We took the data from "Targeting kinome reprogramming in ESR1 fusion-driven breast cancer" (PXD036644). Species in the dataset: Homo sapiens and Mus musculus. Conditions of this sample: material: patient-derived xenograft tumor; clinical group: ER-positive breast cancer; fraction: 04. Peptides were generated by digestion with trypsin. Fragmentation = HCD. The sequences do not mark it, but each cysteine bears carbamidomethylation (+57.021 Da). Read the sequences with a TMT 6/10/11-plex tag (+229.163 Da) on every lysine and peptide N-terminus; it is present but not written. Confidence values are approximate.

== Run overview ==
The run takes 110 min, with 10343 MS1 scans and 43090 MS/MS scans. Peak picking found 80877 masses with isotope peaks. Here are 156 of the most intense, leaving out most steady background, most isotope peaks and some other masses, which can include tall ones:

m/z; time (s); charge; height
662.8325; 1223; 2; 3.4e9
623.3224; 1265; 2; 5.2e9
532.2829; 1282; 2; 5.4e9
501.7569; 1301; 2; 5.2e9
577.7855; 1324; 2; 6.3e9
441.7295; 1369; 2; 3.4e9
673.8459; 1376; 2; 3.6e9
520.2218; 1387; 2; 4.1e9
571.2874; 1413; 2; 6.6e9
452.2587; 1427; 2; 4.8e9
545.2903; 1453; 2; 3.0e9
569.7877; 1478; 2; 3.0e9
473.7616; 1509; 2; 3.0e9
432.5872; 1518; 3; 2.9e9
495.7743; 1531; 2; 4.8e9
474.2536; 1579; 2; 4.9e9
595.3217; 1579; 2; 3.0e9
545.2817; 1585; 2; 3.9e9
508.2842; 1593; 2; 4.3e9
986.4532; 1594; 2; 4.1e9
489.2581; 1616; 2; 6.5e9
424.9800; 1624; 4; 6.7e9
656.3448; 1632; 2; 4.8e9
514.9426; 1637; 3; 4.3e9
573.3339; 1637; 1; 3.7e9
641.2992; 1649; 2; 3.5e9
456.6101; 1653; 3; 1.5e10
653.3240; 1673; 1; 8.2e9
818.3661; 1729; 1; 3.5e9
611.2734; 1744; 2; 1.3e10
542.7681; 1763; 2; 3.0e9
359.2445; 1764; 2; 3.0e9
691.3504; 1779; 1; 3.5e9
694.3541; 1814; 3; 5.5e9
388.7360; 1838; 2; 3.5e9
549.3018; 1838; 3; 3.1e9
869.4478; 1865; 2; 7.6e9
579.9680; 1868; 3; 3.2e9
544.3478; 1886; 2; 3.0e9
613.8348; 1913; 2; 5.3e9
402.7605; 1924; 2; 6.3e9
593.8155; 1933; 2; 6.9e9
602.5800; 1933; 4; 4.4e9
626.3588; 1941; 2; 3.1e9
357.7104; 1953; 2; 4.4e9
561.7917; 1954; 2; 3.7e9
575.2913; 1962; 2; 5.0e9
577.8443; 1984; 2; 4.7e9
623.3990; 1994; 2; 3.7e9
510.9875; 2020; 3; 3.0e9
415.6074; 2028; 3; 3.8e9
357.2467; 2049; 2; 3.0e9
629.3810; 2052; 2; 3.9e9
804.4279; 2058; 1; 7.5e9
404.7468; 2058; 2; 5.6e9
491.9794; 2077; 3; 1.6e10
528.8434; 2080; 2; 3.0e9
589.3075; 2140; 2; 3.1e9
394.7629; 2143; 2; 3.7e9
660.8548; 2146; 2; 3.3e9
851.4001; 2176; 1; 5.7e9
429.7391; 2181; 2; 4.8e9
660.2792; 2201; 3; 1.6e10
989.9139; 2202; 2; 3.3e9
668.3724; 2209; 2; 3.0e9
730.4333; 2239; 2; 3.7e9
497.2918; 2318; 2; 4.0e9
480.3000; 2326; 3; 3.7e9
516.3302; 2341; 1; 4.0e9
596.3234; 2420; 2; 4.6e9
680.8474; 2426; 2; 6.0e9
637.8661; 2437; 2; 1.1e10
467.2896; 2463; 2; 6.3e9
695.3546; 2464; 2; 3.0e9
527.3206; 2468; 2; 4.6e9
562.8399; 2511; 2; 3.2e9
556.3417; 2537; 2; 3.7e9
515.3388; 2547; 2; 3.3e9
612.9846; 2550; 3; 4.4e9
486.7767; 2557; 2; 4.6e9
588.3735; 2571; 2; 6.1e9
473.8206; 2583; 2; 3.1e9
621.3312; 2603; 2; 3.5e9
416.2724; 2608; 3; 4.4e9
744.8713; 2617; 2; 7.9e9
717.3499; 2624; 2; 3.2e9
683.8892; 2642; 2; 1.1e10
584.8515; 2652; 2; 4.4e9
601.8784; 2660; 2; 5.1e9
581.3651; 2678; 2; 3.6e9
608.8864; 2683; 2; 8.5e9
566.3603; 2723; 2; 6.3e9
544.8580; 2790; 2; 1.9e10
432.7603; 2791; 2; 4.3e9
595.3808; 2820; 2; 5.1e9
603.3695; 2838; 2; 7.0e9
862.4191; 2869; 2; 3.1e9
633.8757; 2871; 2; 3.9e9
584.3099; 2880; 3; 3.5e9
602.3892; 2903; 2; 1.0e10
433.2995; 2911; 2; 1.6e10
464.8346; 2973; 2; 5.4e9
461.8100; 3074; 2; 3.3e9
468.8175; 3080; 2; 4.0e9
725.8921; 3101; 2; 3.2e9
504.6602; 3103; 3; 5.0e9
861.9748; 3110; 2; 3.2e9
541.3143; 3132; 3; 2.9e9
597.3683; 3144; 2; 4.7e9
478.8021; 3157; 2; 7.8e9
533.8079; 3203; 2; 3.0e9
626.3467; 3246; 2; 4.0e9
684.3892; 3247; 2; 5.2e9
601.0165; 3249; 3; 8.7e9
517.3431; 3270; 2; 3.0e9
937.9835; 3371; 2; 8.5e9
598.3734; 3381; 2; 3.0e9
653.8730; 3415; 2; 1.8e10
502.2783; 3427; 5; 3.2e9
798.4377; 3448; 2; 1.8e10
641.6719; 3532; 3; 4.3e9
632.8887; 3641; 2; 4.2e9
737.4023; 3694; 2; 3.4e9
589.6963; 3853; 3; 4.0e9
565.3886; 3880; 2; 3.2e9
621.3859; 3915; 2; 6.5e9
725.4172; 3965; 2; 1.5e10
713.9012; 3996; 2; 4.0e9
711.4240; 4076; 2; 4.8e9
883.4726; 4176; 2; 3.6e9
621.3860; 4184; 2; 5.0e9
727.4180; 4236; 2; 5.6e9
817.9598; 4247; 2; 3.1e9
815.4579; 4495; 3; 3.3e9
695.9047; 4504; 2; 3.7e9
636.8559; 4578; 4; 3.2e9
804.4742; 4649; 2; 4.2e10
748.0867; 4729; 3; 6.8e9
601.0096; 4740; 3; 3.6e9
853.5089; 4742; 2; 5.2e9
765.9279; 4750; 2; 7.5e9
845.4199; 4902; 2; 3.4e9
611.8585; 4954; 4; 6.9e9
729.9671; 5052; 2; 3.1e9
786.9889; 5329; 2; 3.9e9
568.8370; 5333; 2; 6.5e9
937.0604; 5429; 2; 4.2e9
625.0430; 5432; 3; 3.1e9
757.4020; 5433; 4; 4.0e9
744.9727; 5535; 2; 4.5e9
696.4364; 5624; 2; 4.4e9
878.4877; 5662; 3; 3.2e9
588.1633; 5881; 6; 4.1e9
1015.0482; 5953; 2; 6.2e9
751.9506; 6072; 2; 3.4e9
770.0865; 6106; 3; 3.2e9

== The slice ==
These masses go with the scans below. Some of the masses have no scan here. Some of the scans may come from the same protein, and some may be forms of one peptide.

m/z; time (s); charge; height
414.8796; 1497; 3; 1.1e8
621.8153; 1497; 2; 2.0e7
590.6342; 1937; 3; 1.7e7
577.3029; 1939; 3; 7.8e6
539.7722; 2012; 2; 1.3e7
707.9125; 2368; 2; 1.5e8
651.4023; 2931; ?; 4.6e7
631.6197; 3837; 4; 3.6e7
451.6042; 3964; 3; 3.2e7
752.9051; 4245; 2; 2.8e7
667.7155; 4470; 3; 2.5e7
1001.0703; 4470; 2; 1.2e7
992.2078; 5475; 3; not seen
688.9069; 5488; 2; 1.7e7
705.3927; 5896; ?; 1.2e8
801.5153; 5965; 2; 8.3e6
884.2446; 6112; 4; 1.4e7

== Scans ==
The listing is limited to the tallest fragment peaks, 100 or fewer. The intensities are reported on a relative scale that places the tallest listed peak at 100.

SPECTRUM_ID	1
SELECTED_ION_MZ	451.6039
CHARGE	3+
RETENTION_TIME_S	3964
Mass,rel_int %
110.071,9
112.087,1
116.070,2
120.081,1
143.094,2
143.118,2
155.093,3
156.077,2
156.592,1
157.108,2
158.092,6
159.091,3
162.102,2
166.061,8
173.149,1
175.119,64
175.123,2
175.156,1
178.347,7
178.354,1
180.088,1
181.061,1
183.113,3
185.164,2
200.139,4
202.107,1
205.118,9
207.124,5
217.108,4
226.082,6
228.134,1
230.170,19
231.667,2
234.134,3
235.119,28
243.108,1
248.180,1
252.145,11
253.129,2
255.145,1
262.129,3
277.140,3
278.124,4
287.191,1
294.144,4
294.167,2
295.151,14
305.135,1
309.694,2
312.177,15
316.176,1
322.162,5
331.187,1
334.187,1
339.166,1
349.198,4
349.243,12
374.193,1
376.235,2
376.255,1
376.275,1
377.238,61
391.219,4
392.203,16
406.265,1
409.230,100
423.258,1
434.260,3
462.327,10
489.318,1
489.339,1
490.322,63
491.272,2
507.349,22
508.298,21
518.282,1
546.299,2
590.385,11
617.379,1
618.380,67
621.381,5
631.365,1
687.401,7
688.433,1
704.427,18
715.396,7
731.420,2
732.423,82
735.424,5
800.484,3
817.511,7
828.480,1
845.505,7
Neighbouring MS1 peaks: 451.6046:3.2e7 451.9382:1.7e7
Peak annotations:
175.119 → y1 +R
312.177 → y2 +H
156.592 → y2^2
409.230 → y3 +P
205.118 → y3^2
508.298 → y4 +V
621.381 → y5 +L
735.424 → y6 +N
377.238 → b1 +F
490.322 → b2 +L
618.380 → b3 +Q
732.423 → b4 +N
845.505 → b5 +L
157.108 → y1-18
158.092 → y1-17
294.167 → y2-18
295.151 → y2-17
391.219 → y3-18
392.203 → y3-17
491.272 → y4-17
715.396 → b4-17
828.480 → b5-17
349.243 → a1
462.327 → a2
590.385 → a3
704.427 → a4
817.511 → a5
200.139 → int NL-28
207.124 → int PH-28
228.134 → int NL
235.119 → int PH
243.108 → int QN
334.187 → int VPH
110.071 → H immonium
112.087 → R-17 immonium
120.081 → F immonium
230.170 → intact tag
Plausible peptides:
  FLQNLVPHR (confidence 99%)
Source protein: Fanconi anemia group I protein (FANCI, Q9NVI1, Homo sapiens)

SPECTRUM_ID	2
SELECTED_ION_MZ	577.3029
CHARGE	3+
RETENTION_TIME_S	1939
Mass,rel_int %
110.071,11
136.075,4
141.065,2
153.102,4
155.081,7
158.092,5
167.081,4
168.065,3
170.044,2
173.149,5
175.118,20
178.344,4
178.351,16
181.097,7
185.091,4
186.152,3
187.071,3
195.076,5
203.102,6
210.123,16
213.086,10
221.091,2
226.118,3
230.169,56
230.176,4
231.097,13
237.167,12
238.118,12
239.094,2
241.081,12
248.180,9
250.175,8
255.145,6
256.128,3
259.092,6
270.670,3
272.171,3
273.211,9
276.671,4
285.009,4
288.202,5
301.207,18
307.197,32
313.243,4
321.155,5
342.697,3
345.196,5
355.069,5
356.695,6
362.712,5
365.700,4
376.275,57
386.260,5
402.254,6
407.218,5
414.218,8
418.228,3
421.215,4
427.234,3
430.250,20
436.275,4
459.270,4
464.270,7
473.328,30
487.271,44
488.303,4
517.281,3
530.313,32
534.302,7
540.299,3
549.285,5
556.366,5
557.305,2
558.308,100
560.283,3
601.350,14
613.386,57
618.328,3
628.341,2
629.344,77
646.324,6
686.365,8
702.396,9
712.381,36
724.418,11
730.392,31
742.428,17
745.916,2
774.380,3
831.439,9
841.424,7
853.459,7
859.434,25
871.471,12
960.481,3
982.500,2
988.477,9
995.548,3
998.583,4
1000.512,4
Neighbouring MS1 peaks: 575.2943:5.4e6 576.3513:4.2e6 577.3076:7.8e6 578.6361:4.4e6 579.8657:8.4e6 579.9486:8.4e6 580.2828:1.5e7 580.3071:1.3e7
Peak annotations:
376.275 → y1 +K
473.328 → y2 +P
237.167 → y2^2
556.366 → y3 +T(-h2o)
613.386 → y4 +G
307.197 → y4^2
742.428 → y5 +E
871.471 → y6 +E
1000.512 → y7 +E
301.207 → b1 +A
430.250 → b2 +E
487.271 → b3 +G
558.308 → b4 +A
629.344 → b5 +A
730.392 → b6 +T
859.434 → b7 +E
988.477 → b8 +E
724.418 → y5-18
362.712 → y5-18^2
853.459 → y6-18
427.234 → y6-18^2
982.500 → y7-18
540.299 → b4-18
712.381 → b6-18
841.424 → b7-18
273.211 → a1
402.254 → a2
530.313 → a4
601.350 → a5
702.396 → a6
831.439 → a7
960.481 → a8
141.065 → int GT(-h2o)
153.102 → int T(-h2o)P-28
181.097 → int T(-h2o)P
187.071 → int EG
203.102 → int TE-28
213.086 → int TE-18
231.097 → int TE
238.118 → int GT(-h2o)P
241.081 → int EE-18
259.092 → int EE
230.169 → intact tag
Plausible peptides:
  AEGAATEEEGT(-h2o)PK (confidence 90%)
Source protein: Brain acid soluble protein 1 (BASP1, P80723, Homo sapiens)

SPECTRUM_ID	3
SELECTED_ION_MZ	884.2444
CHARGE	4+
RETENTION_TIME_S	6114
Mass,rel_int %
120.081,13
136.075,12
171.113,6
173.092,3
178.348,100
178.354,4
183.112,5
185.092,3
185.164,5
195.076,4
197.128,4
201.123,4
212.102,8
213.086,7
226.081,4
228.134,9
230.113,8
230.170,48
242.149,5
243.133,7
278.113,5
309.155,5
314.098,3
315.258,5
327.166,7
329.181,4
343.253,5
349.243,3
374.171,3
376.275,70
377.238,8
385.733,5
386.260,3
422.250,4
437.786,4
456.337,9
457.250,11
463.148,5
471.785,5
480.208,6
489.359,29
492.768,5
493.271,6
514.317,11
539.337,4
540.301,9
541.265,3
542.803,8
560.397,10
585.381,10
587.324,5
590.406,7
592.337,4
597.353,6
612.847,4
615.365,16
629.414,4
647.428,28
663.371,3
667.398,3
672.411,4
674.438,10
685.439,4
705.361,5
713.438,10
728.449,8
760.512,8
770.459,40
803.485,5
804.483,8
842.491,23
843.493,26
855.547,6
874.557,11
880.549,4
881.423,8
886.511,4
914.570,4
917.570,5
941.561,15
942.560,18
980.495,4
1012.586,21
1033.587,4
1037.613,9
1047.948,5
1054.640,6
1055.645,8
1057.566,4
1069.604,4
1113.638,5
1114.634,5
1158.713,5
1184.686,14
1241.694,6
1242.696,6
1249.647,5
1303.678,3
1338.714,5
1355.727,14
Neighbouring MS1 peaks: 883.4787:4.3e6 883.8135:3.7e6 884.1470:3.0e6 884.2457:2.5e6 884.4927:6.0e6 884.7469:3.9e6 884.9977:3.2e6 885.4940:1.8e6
Peak annotations:
376.275 → y1 +K
489.359 → y2 +L
590.406 → y3 +T
647.428 → y4 +G
760.512 → y5 +L
874.557 → y6 +N
1037.613 → y7 +Y
1184.686 → y8 +F
343.253 → b1 +L
456.337 → b2 +L
585.381 → b3 +E
713.438 → b4 +Q
770.459 → b5 +G
1012.586 → b7 +LE
1113.638 → b8 +T
1241.694 → b9 +Q
1355.727 → b10 +N
629.414 → y4-18
1338.714 → b10-17
315.258 → a1
685.439 → a4
212.102 → int GTA-18
230.113 → int GTA
309.155 → int PTQ-18
327.166 → int PTQ
329.181 → int TQV
120.081 → F immonium
136.075 → Y immonium
230.170 → intact tag
1114.634 → b8 iso1
1242.696 → b9 iso1
Plausible peptides:
  LLEQGLETQNPTQVGTALQVFYNLGTLK (confidence 99%)
Source protein: Conserved oligomeric Golgi complex subunit 5 (COG5, Q9UP83, Homo sapiens)

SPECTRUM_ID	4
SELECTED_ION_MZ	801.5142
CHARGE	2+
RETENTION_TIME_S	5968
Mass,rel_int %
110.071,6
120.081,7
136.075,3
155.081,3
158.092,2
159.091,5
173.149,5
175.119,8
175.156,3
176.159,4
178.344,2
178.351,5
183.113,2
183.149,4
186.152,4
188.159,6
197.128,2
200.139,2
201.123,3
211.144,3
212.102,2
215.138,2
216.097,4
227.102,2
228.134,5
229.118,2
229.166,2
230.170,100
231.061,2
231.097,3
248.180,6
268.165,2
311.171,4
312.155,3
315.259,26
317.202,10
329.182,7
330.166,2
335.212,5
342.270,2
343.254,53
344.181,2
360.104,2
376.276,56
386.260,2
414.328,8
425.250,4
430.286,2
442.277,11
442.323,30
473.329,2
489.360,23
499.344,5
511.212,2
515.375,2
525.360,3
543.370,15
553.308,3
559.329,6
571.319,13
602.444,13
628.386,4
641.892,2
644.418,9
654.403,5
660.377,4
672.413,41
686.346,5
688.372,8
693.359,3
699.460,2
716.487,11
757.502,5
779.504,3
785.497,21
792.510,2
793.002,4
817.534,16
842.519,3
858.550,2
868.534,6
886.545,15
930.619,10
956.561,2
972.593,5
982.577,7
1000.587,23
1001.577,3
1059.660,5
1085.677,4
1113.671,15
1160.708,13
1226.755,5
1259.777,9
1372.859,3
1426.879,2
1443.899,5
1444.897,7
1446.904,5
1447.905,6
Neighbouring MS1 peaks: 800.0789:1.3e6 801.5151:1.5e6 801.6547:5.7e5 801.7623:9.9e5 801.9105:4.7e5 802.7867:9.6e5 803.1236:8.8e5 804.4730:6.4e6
Peak annotations:
376.276 → y1 +K
489.360 → y2 +I
602.444 → y3 +L
716.487 → y4 +N
817.534 → y5 +T
930.619 → y6 +L
1059.660 → y7 +E
1160.708 → y8 +T
1259.777 → y9 +V
343.254 → b1 +L
442.323 → b2 +V
543.370 → b3 +T
672.413 → b4 +E
785.497 → b5 +L
886.545 → b6 +T
1000.587 → b7 +N
1113.671 → b8 +L
1226.755 → b9 +I
699.460 → y4-17
525.360 → b3-18
654.403 → b4-18
868.534 → b6-18
982.577 → b7-18
315.259 → a1
414.328 → a2
515.375 → a3
644.418 → a4
757.502 → a5
858.550 → a6
972.593 → a7
1085.677 → a8
792.510 → prec-18^2
793.002 → prec-17^2
183.113 → int VT-18
197.128 → int LT-18
200.139 → int NL-28
201.123 → int VT
215.138 → int LT
216.097 → int TN
228.134 → int NL
231.097 → int TE
311.171 → int LTN-18
312.155 → int VTE-18
329.182 → int LTN
330.166 → int VTE
344.181 → int TEL
230.170 → intact tag
Plausible peptides:
  LVTELTNLIK (confidence 99%)
Source protein: Structural maintenance of chromosomes protein 5 (SMC5, Q8IY18, Homo sapiens)

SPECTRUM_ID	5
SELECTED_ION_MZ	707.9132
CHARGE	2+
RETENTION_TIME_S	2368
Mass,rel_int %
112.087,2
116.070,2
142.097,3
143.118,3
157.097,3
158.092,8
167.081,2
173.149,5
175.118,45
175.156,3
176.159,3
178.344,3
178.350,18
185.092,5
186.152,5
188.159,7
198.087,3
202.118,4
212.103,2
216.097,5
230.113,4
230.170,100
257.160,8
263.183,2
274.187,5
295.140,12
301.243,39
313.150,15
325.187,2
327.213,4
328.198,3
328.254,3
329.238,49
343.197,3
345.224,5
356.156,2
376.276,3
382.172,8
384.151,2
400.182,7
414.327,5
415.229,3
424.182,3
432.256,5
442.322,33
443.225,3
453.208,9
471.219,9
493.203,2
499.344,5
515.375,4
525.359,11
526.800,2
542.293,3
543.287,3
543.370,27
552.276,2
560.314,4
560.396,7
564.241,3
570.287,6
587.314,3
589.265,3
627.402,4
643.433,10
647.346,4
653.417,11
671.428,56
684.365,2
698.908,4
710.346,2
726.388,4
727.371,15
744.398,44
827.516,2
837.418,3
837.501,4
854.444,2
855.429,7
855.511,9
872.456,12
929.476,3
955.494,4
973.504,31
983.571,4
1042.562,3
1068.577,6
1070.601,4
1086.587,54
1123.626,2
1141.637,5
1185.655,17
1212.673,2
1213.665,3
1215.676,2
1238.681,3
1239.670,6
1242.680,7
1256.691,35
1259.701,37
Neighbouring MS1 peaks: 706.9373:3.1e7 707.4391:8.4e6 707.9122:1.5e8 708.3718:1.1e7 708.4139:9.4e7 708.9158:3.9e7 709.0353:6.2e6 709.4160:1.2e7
Peak annotations:
175.118 → y1 +R
274.187 → y2 +V
345.224 → y3 +A
432.256 → y4 +S
560.314 → y5 +Q
647.346 → y6 +S
744.398 → y7 +P
872.456 → y8 +Q
973.504 → y9 +T
1086.587 → y10 +L
329.238 → b1 +V
442.322 → b2 +L
543.370 → b3 +T
671.428 → b4 +Q
855.511 → b6 +PS
983.571 → b7 +Q
1070.601 → b8 +S
1141.637 → b9 +A
158.092 → y1-17
257.160 → y2-17
327.213 → y3-18
328.198 → y3-17
415.229 → y4-17
543.287 → y5-17
726.388 → y7-18
727.371 → y7-17
854.444 → y8-18
855.429 → y8-17
955.494 → y9-18
1068.577 → y10-18
525.359 → b3-18
653.417 → b4-18
837.501 → b6-18
1123.626 → b9-18
301.243 → a1
414.327 → a2
515.375 → a3
643.433 → a4
827.516 → a6
698.908 → prec-18^2
157.097 → int PS-28
167.081 → int PS-18
185.092 → int PS
198.087 → int SQ-18
202.118 → int TQ-28
212.103 → int TQ-18
216.097 → int SQ
230.113 → int TQ
295.140 → int QPS-18
313.150 → int QPS
325.187 → int LTQ-18
343.197 → int LTQ
400.182 → int PSQS
471.219 → int PSQSA
570.287 → int PSQSAV
112.087 → R-17 immonium
230.170 → intact tag
Plausible peptides:
  VLTQPSQSAVR (confidence 99%)
Source protein: Conserved oligomeric Golgi complex subunit 5 (COG5, Q9UP83, Homo sapiens)

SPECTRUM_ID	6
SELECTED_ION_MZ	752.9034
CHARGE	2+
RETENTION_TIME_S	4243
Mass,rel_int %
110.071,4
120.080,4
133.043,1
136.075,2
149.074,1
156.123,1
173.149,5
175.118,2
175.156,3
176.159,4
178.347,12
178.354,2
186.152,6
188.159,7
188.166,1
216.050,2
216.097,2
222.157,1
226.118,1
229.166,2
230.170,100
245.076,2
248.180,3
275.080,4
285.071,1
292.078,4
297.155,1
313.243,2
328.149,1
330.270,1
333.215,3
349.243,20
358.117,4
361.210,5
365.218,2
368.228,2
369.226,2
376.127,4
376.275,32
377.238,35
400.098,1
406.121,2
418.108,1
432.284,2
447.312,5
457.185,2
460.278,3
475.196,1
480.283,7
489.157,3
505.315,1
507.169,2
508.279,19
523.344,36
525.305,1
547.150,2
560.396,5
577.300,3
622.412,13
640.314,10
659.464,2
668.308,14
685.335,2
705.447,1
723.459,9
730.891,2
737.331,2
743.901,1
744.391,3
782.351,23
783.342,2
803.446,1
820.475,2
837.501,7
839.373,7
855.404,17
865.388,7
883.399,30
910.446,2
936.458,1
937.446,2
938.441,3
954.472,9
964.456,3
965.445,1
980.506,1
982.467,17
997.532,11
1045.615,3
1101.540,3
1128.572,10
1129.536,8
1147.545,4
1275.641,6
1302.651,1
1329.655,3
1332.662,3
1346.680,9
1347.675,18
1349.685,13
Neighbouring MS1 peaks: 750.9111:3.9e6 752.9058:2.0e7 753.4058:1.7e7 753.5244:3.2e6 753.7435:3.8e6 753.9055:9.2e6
Peak annotations:
376.275 → y1 +K
523.344 → y2 +F
622.412 → y3 +V
723.459 → y4 +T
837.501 → y5 +N
997.532 → y6 +C
1128.572 → y7 +M
377.238 → b1 +F
508.279 → b2 +M
668.308 → b3 +C
782.351 → b4 +N
883.399 → b5 +T
982.467 → b6 +V
1129.536 → b7 +F
705.447 → y4-18
820.475 → y5-17
980.506 → y6-17
865.388 → b5-18
964.456 → b6-18
965.445 → b6-17
349.243 → a1
480.283 → a2
640.314 → a3
855.404 → a5
954.472 → a6
1101.540 → a7
743.901 → prec-18^2
744.391 → prec-17^2
216.097 → int NT
275.080 → int CN
292.078 → int MC
358.117 → int CNT-18
376.127 → int CNT
406.121 → int MCN
475.196 → int CNTV
507.169 → int MCNT
120.080 → F immonium
133.043 → C(cam) immonium
230.170 → intact tag
Plausible peptides:
  FMCNTVFK (confidence 99%)
Source protein: Phosphatidylinositol 4-phosphate 5-kinase type-1 alpha (PIP5K1A, Q99755, Homo sapiens) (or a close relative)

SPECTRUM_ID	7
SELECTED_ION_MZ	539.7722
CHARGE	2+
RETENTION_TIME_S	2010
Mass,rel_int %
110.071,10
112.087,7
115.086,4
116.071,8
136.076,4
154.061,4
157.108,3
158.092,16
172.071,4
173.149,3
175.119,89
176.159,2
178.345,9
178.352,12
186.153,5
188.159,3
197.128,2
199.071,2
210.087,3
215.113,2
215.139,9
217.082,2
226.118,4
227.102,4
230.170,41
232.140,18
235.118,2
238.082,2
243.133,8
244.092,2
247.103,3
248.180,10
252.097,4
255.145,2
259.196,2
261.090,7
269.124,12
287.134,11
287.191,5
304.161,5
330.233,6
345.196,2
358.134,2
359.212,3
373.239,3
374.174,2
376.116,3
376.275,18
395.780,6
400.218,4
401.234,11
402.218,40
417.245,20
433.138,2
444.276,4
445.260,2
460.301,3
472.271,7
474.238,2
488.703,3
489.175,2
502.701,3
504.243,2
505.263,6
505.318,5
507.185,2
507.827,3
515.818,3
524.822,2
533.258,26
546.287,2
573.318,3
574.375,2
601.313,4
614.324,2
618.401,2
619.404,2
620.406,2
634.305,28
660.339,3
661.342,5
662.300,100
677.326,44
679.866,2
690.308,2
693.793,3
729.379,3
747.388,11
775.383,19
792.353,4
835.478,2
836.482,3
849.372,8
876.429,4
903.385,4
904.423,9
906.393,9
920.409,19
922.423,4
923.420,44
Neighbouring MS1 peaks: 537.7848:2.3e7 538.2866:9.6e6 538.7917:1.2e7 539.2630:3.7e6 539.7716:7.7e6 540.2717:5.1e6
Peak annotations:
175.119 → y1 +R
304.161 → y2 +E
417.245 → y3 +I
546.287 → y4 +E
677.326 → y5 +M
792.353 → y6 +D
287.191 → b1 +G
402.218 → b2 +D
533.258 → b3 +M
662.300 → b4 +E
775.383 → b5 +I
904.423 → b6 +E
157.108 → y1-18
158.092 → y1-17
287.134 → y2-17
400.218 → y3-17
259.196 → a1
505.263 → a3
634.305 → a4
747.388 → a5
876.429 → a6
215.139 → int EI-28
243.133 → int EI
261.090 → int ME
374.174 → int MEI
376.116 → int DME
112.087 → R-17 immonium
230.170 → intact tag
Plausible peptides:
  GDMEIER (confidence 99%)
Source protein: Cytoglobin (Cygb, Q9CX80, Mus musculus)

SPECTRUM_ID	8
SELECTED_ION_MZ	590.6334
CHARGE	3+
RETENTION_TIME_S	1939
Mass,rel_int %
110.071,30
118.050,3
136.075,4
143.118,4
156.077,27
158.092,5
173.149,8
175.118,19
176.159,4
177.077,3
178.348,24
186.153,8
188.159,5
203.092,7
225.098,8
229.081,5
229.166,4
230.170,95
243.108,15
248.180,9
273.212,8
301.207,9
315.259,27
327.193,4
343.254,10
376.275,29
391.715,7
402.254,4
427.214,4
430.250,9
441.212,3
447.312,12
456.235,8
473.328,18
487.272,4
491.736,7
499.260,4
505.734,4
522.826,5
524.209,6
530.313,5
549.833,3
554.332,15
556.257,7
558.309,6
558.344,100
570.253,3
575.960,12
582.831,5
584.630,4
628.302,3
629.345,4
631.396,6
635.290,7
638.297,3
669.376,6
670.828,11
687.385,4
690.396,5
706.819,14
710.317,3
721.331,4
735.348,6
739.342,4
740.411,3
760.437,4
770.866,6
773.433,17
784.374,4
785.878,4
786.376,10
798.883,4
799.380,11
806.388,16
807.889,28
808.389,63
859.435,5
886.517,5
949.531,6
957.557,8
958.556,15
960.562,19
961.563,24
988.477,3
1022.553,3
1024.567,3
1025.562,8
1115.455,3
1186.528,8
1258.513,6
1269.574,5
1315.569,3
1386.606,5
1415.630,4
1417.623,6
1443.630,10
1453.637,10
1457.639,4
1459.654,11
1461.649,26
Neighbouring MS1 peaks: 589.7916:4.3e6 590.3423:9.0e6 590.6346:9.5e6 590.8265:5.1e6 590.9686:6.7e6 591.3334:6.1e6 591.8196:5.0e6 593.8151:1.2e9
Peak annotations:
376.275 → y1 +K
473.328 → y2 +P
631.396 → y4 +GT
391.715 → y5^2 +E(na)
456.235 → y6^2 +E
670.828 → y11^2
735.348 → y12^2 +E
301.207 → b1 +A
430.250 → b2 +E
487.272 → b3 +G
558.309 → b4 +A
629.345 → b5 +A
859.435 → b7 +TE
988.477 → b8 +E
273.212 → a1
402.254 → a2
530.313 → a4
584.630 → prec-18^3
230.170 → intact tag
Plausible peptides:
  AEGAATEEEGTPK plus a sodium ion in place of a proton (+21.982 Da), site not determined (confidence 40%)
Source protein: Brain acid soluble protein 1 (BASP1, P80723, Homo sapiens), if the peptide is right

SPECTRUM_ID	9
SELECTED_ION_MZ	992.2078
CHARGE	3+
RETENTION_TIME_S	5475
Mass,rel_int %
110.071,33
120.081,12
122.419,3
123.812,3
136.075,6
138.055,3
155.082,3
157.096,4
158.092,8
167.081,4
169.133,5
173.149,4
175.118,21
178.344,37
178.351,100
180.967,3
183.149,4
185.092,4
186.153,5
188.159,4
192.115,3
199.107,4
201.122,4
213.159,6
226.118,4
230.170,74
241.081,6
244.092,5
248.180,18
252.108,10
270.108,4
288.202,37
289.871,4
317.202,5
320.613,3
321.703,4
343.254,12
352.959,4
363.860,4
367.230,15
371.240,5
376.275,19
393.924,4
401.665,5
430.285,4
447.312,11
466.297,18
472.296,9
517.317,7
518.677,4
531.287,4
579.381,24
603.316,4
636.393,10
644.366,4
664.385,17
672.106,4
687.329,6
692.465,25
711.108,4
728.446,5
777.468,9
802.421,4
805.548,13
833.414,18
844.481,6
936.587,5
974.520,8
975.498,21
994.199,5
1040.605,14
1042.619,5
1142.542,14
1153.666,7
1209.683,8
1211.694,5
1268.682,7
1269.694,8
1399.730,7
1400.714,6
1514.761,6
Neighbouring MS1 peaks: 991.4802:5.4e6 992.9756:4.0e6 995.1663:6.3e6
Peak annotations:
175.118 → y1 +R
288.202 → y2 +I
531.287 → y4 +QD
644.366 → y5 +I
844.481 → y7 +TV
1040.605 → y9 +PV
1268.682 → y12 +GGN
1399.730 → y13 +M
367.230 → b1 +H
466.297 → b2 +V
579.381 → b3 +I
692.465 → b4 +I
805.548 → b5 +I
936.587 → b6 +M
1209.683 → b9 +TDG
158.092 → y1-17
110.071 → H immonium
230.170 → intact tag
1269.694 → y12 iso1
Plausible peptides:
  HVIIIMTDGLHNMGGNPVTVIQDIR isolated at M+2 (confidence 70%)
  HVIIIMTDGLHN(deam)MGGNPVTVIQDIR isolated at M+1 (confidence 25%)
  HVIIIMTDGLHNMGGN(deam)PVTVIQDIR isolated at M+1 (confidence 5%)
Source protein: Complement factor B (Cfb, P04186, Mus musculus)

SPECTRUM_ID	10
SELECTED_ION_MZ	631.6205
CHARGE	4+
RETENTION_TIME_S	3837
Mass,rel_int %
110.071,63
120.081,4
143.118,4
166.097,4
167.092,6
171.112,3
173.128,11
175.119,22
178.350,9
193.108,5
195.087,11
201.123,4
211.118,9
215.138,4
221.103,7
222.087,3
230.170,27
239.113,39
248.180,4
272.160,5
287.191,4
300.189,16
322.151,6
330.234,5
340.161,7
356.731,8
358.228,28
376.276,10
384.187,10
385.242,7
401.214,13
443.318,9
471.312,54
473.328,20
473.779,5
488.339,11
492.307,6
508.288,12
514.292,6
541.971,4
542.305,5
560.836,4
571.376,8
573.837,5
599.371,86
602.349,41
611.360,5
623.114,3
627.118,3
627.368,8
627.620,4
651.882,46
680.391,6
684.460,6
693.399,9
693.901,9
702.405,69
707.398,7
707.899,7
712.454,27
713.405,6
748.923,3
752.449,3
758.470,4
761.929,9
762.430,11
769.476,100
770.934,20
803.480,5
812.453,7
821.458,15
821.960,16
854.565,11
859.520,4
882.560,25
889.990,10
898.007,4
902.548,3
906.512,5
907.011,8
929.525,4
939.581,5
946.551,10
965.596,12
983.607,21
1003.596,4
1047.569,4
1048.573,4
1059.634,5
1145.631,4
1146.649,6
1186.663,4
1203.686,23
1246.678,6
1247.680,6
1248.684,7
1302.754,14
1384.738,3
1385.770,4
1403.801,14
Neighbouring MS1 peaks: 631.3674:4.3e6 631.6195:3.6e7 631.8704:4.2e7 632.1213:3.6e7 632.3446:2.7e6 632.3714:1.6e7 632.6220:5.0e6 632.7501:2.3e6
Peak annotations:
175.119 → y1 +R
401.214 → y3 +PE
758.470 → y4 +K
859.520 → y5 +T
946.551 → y6 +S
473.779 → y6^2
1059.634 → y7 +L
573.837 → y8^2 +S
1203.686 → y9 +G
602.349 → y9^2
1302.754 → y10 +V
651.882 → y10^2
1403.801 → y11 +T
702.405 → y11^2
770.934 → y12^2 +H
514.292 → y12^3
821.458 → y13^2 +T
906.512 → y15^2 +GI
287.191 → b1 +G
358.228 → b2 +A
471.312 → b3 +I
599.371 → b4 +Q
712.454 → b5 +L
769.476 → b6 +G
882.560 → b7 +I
983.607 → b8 +T
560.836 → b9^2 +H
611.360 → b10^2 +T
384.187 → y3-17
929.525 → y6-17
1186.663 → y9-17
693.399 → y11-18^2
761.929 → y12-18^2
812.453 → y13-18^2
752.449 → b6-17
965.596 → b8-18
330.234 → a2
443.318 → a3
571.376 → a4
684.460 → a5
854.565 → a7
627.118 → prec-18^4
627.368 → prec-17^4
143.118 → int LG-28
171.112 → int LG
173.128 → int TV-28
201.123 → int TV
211.118 → int TH-28
215.138 → int IT
221.103 → int TH-18
239.113 → int TH
272.160 → int GIT
322.151 → int THT-18
340.161 → int THT
385.242 → int LGIT
110.071 → H immonium
230.170 → intact tag
627.620 → prec-17^4 iso1
693.901 → y11-18^2 iso1
762.430 → y12-18^2 iso1
821.960 → y13^2 iso1
907.011 → y15^2 iso1
Plausible peptides:
  GAIQLGITHTVGSLSTKPER (confidence 99%)
Source protein: Phosphatidylinositol 4-phosphate 5-kinase type-1 alpha (PIP5K1A, Q99755, Homo sapiens)

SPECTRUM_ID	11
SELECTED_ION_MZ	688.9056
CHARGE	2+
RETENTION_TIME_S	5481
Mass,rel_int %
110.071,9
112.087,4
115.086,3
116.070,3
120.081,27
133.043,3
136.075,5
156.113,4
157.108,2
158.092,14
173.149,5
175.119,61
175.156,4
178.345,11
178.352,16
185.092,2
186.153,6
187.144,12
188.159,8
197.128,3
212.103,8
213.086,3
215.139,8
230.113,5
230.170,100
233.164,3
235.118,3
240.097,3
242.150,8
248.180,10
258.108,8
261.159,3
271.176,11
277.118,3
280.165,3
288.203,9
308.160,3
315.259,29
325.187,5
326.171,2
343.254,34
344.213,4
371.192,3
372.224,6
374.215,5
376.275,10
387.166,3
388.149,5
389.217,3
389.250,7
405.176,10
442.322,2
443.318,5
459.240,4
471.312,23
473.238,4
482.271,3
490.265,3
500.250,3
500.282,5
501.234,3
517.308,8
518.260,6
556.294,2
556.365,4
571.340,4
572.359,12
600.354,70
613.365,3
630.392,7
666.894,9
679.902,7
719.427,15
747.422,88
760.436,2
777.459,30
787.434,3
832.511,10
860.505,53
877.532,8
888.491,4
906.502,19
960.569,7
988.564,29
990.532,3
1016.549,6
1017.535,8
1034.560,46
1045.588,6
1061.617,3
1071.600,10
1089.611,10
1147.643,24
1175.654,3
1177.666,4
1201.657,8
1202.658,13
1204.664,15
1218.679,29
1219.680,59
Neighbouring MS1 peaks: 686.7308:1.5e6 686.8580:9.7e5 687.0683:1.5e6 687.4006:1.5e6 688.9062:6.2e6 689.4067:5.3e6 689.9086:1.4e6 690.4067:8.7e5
Peak annotations:
175.119 → y1 +R
288.203 → y2 +L
389.250 → y3 +T
517.308 → y4 +Q
630.392 → y5 +L
777.459 → y6 +F
906.502 → y7 +E
1034.560 → y8 +Q
343.254 → b1 +L
471.312 → b2 +Q
600.354 → b3 +E
747.422 → b4 +F
860.505 → b5 +L
988.564 → b6 +Q
1089.611 → b7 +T
157.108 → y1-18
158.092 → y1-17
271.176 → y2-17
372.224 → y3-17
500.282 → y4-17
613.365 → y5-17
760.436 → y6-17
888.491 → y7-18
1016.549 → y8-18
1017.535 → y8-17
1071.600 → b7-18
315.259 → a1
443.318 → a2
572.359 → a3
719.427 → a4
832.511 → a5
960.569 → a6
1061.617 → a7
679.902 → prec-18^2
187.144 → int TL-28
197.128 → int TL-18
212.103 → int QT-18
215.139 → int TL
230.113 → int QT
233.164 → int FL-28
240.097 → int QE-18
242.150 → int LQ
258.108 → int QE
261.159 → int FL
277.118 → int EF
387.166 → int QEF-18
389.217 → int FLQ
405.176 → int QEF
490.265 → int FLQT
518.260 → int QEFL
112.087 → R-17 immonium
120.081 → F immonium
230.170 → intact tag
Plausible peptides:
  LQEFLQTLR (confidence 99%)
Source protein: Fanconi anemia group I protein (FANCI, Q9NVI1, Homo sapiens)

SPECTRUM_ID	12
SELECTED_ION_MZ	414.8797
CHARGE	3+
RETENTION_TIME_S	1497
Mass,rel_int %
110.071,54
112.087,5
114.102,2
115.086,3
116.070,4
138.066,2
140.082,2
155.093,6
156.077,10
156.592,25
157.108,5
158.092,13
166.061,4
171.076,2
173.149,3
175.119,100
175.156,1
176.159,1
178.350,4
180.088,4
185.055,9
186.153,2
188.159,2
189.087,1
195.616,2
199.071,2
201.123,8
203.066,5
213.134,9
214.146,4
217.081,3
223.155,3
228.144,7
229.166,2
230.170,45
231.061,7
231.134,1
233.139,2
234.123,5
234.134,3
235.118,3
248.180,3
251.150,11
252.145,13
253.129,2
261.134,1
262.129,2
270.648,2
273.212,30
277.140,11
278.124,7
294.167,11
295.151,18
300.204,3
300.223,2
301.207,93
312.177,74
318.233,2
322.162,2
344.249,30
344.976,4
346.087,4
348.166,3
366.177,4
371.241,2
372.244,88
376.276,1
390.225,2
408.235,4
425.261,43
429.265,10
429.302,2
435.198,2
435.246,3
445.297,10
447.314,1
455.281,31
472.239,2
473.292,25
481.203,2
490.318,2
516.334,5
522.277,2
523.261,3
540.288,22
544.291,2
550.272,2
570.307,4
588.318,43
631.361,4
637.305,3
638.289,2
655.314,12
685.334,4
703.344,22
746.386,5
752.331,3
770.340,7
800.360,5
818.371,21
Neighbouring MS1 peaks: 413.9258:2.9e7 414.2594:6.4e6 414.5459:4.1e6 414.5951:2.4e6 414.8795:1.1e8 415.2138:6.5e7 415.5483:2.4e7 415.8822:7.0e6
Peak annotations:
175.119 → y1 +R
312.177 → y2 +H
156.592 → y2^2
425.261 → y3 +L
213.134 → y3^2
540.288 → y4 +D
270.648 → y4^2
655.314 → y5 +D
770.340 → y6 +D
301.207 → b1 +A
372.244 → b2 +A
473.292 → b3 +T
588.318 → b4 +D
703.344 → b5 +D
818.371 → b6 +D
157.108 → y1-18
158.092 → y1-17
294.167 → y2-18
295.151 → y2-17
408.235 → y3-17
522.277 → y4-18
523.261 → y4-17
637.305 → y5-18
638.289 → y5-17
752.331 → y6-18
455.281 → b3-18
570.307 → b4-18
685.334 → b5-18
800.360 → b6-18
273.212 → a1
344.249 → a2
445.297 → a3
189.087 → int TD-28
199.071 → int TD-18
203.066 → int DD-28
217.081 → int TD
223.155 → int LH-28
231.061 → int DD
251.150 → int LH
346.087 → int DDD
366.177 → int DLH
481.203 → int DDLH
110.071 → H immonium
112.087 → R-17 immonium
230.170 → intact tag
Plausible peptides:
  AATDDDLHR (confidence 99%)
Source protein: Histone deacetylase complex subunit SAP130 (SAP130, Q9H0E3, Homo sapiens)

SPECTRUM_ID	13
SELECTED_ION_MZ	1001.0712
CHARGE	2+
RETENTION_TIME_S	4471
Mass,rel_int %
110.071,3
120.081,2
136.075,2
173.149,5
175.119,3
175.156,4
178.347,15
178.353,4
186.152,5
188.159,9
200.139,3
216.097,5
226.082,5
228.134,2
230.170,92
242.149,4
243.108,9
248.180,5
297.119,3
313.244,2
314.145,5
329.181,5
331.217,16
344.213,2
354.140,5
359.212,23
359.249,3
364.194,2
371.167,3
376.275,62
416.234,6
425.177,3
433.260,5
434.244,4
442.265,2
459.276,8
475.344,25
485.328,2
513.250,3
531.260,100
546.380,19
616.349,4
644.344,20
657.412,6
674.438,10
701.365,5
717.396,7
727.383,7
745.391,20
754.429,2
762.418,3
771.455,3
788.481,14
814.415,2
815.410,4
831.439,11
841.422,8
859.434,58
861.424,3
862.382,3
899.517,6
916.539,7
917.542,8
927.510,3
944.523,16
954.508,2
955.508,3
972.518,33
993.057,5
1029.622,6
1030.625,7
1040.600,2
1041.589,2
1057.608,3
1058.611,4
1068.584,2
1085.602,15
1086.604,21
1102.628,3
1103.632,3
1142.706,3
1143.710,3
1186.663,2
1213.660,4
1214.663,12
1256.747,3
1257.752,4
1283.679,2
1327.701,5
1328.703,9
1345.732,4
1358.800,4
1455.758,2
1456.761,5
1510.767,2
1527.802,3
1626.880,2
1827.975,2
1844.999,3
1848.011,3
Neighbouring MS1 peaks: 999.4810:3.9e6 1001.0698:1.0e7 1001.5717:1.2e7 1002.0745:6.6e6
Peak annotations:
376.275 → y1 +K
475.344 → y2 +V
546.380 → y3 +A
674.438 → y4 +Q
788.481 → y5 +N
916.539 → y6 +Q
1029.622 → y7 +L
1142.706 → y8 +L
1256.747 → y9 +N
359.212 → b1 +E
416.234 → b2 +G
531.260 → b3 +D
644.344 → b4 +L
745.391 → b5 +T
859.434 → b6 +N
972.518 → b7 +L
1085.602 → b8 +L
1213.660 → b9 +Q
1327.701 → b10 +N
1455.758 → b11 +Q
359.249 → y1-17
657.412 → y4-17
771.455 → y5-17
899.517 → y6-17
513.250 → b3-18
727.383 → b5-18
841.422 → b6-18
954.508 → b7-18
1068.584 → b8-17
331.217 → a1
616.349 → a4
717.396 → a5
831.439 → a6
944.523 → a7
1057.608 → a8
200.139 → int NL-28
216.097 → int TN
228.134 → int NL
242.149 → int LQ
243.108 → int QN
314.145 → int NQA
329.181 → int LTN
371.167 → int QNQ
442.265 → int LTNL
230.170 → intact tag
917.542 → y6 iso1
955.508 → b7-18 iso1
1030.625 → y7 iso1
1143.710 → y8 iso1
1257.752 → y9 iso1
Plausible peptides:
  EGDLTNLLQNQAVK (confidence 99%)
Source protein: Fanconi anemia group I protein (FANCI, Q9NVI1, Homo sapiens)

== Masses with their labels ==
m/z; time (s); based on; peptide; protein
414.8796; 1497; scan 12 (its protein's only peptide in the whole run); AATDDDLHR; SAP130 (rests on one peptide)
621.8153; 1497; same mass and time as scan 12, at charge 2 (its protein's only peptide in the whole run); AATDDDLHR; SAP130 (rests on one peptide)
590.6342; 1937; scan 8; AEGAATEEEGTPK and a sodium ion in place of a proton (+21.982 Da), position not fixed by the fragments (only a guess); BASP1, if the peptide is right
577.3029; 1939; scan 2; AEGAATEEEGT(-h2o)PK; BASP1
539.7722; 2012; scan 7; GDMEIER; Cygb
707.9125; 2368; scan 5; VLTQPSQSAVR; COG5
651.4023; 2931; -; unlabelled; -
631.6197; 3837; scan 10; GAIQLGITHTVGSLSTKPER; PIP5K1A
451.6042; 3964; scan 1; FLQNLVPHR; FANCI
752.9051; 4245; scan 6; FMCNTVFK; PIP5K1A (or a close relative)
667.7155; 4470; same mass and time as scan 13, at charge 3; EGDLTNLLQNQAVK; FANCI
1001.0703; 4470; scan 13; EGDLTNLLQNQAVK; FANCI
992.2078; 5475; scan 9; HVIIIMTDGLHNMGGNPVTVIQDIR isolated at M+2 (uncertain); Cfb
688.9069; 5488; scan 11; LQEFLQTLR; FANCI
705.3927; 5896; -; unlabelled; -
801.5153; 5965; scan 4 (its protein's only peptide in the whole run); LVTELTNLIK; SMC5 (rests on one peptide)
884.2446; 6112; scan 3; LLEQGLETQNPTQVGTALQVFYNLGTLK; COG5

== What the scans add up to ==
- Scans 1, 11 and 13: 3 peptides of Fanconi anemia group I protein (FANCI, Q9NVI1, Homo sapiens). These scans cover residues 17-39 and 349-357 of its 1328 residues.
- Scans 3 and 5: 2 peptides of Conserved oligomeric Golgi complex subunit 5 (COG5, Q9UP83, Homo sapiens). These scans cover residues 246-273 and 299-309 of its 860 residues.
- Scans 6 and 10: 2 peptides of Phosphatidylinositol 4-phosphate 5-kinase type-1 alpha (PIP5K1A, Q99755, Homo sapiens). These scans cover residues 87-106 and 444-451 of its 562 residues. 1 of the peptides could also come from a close relative.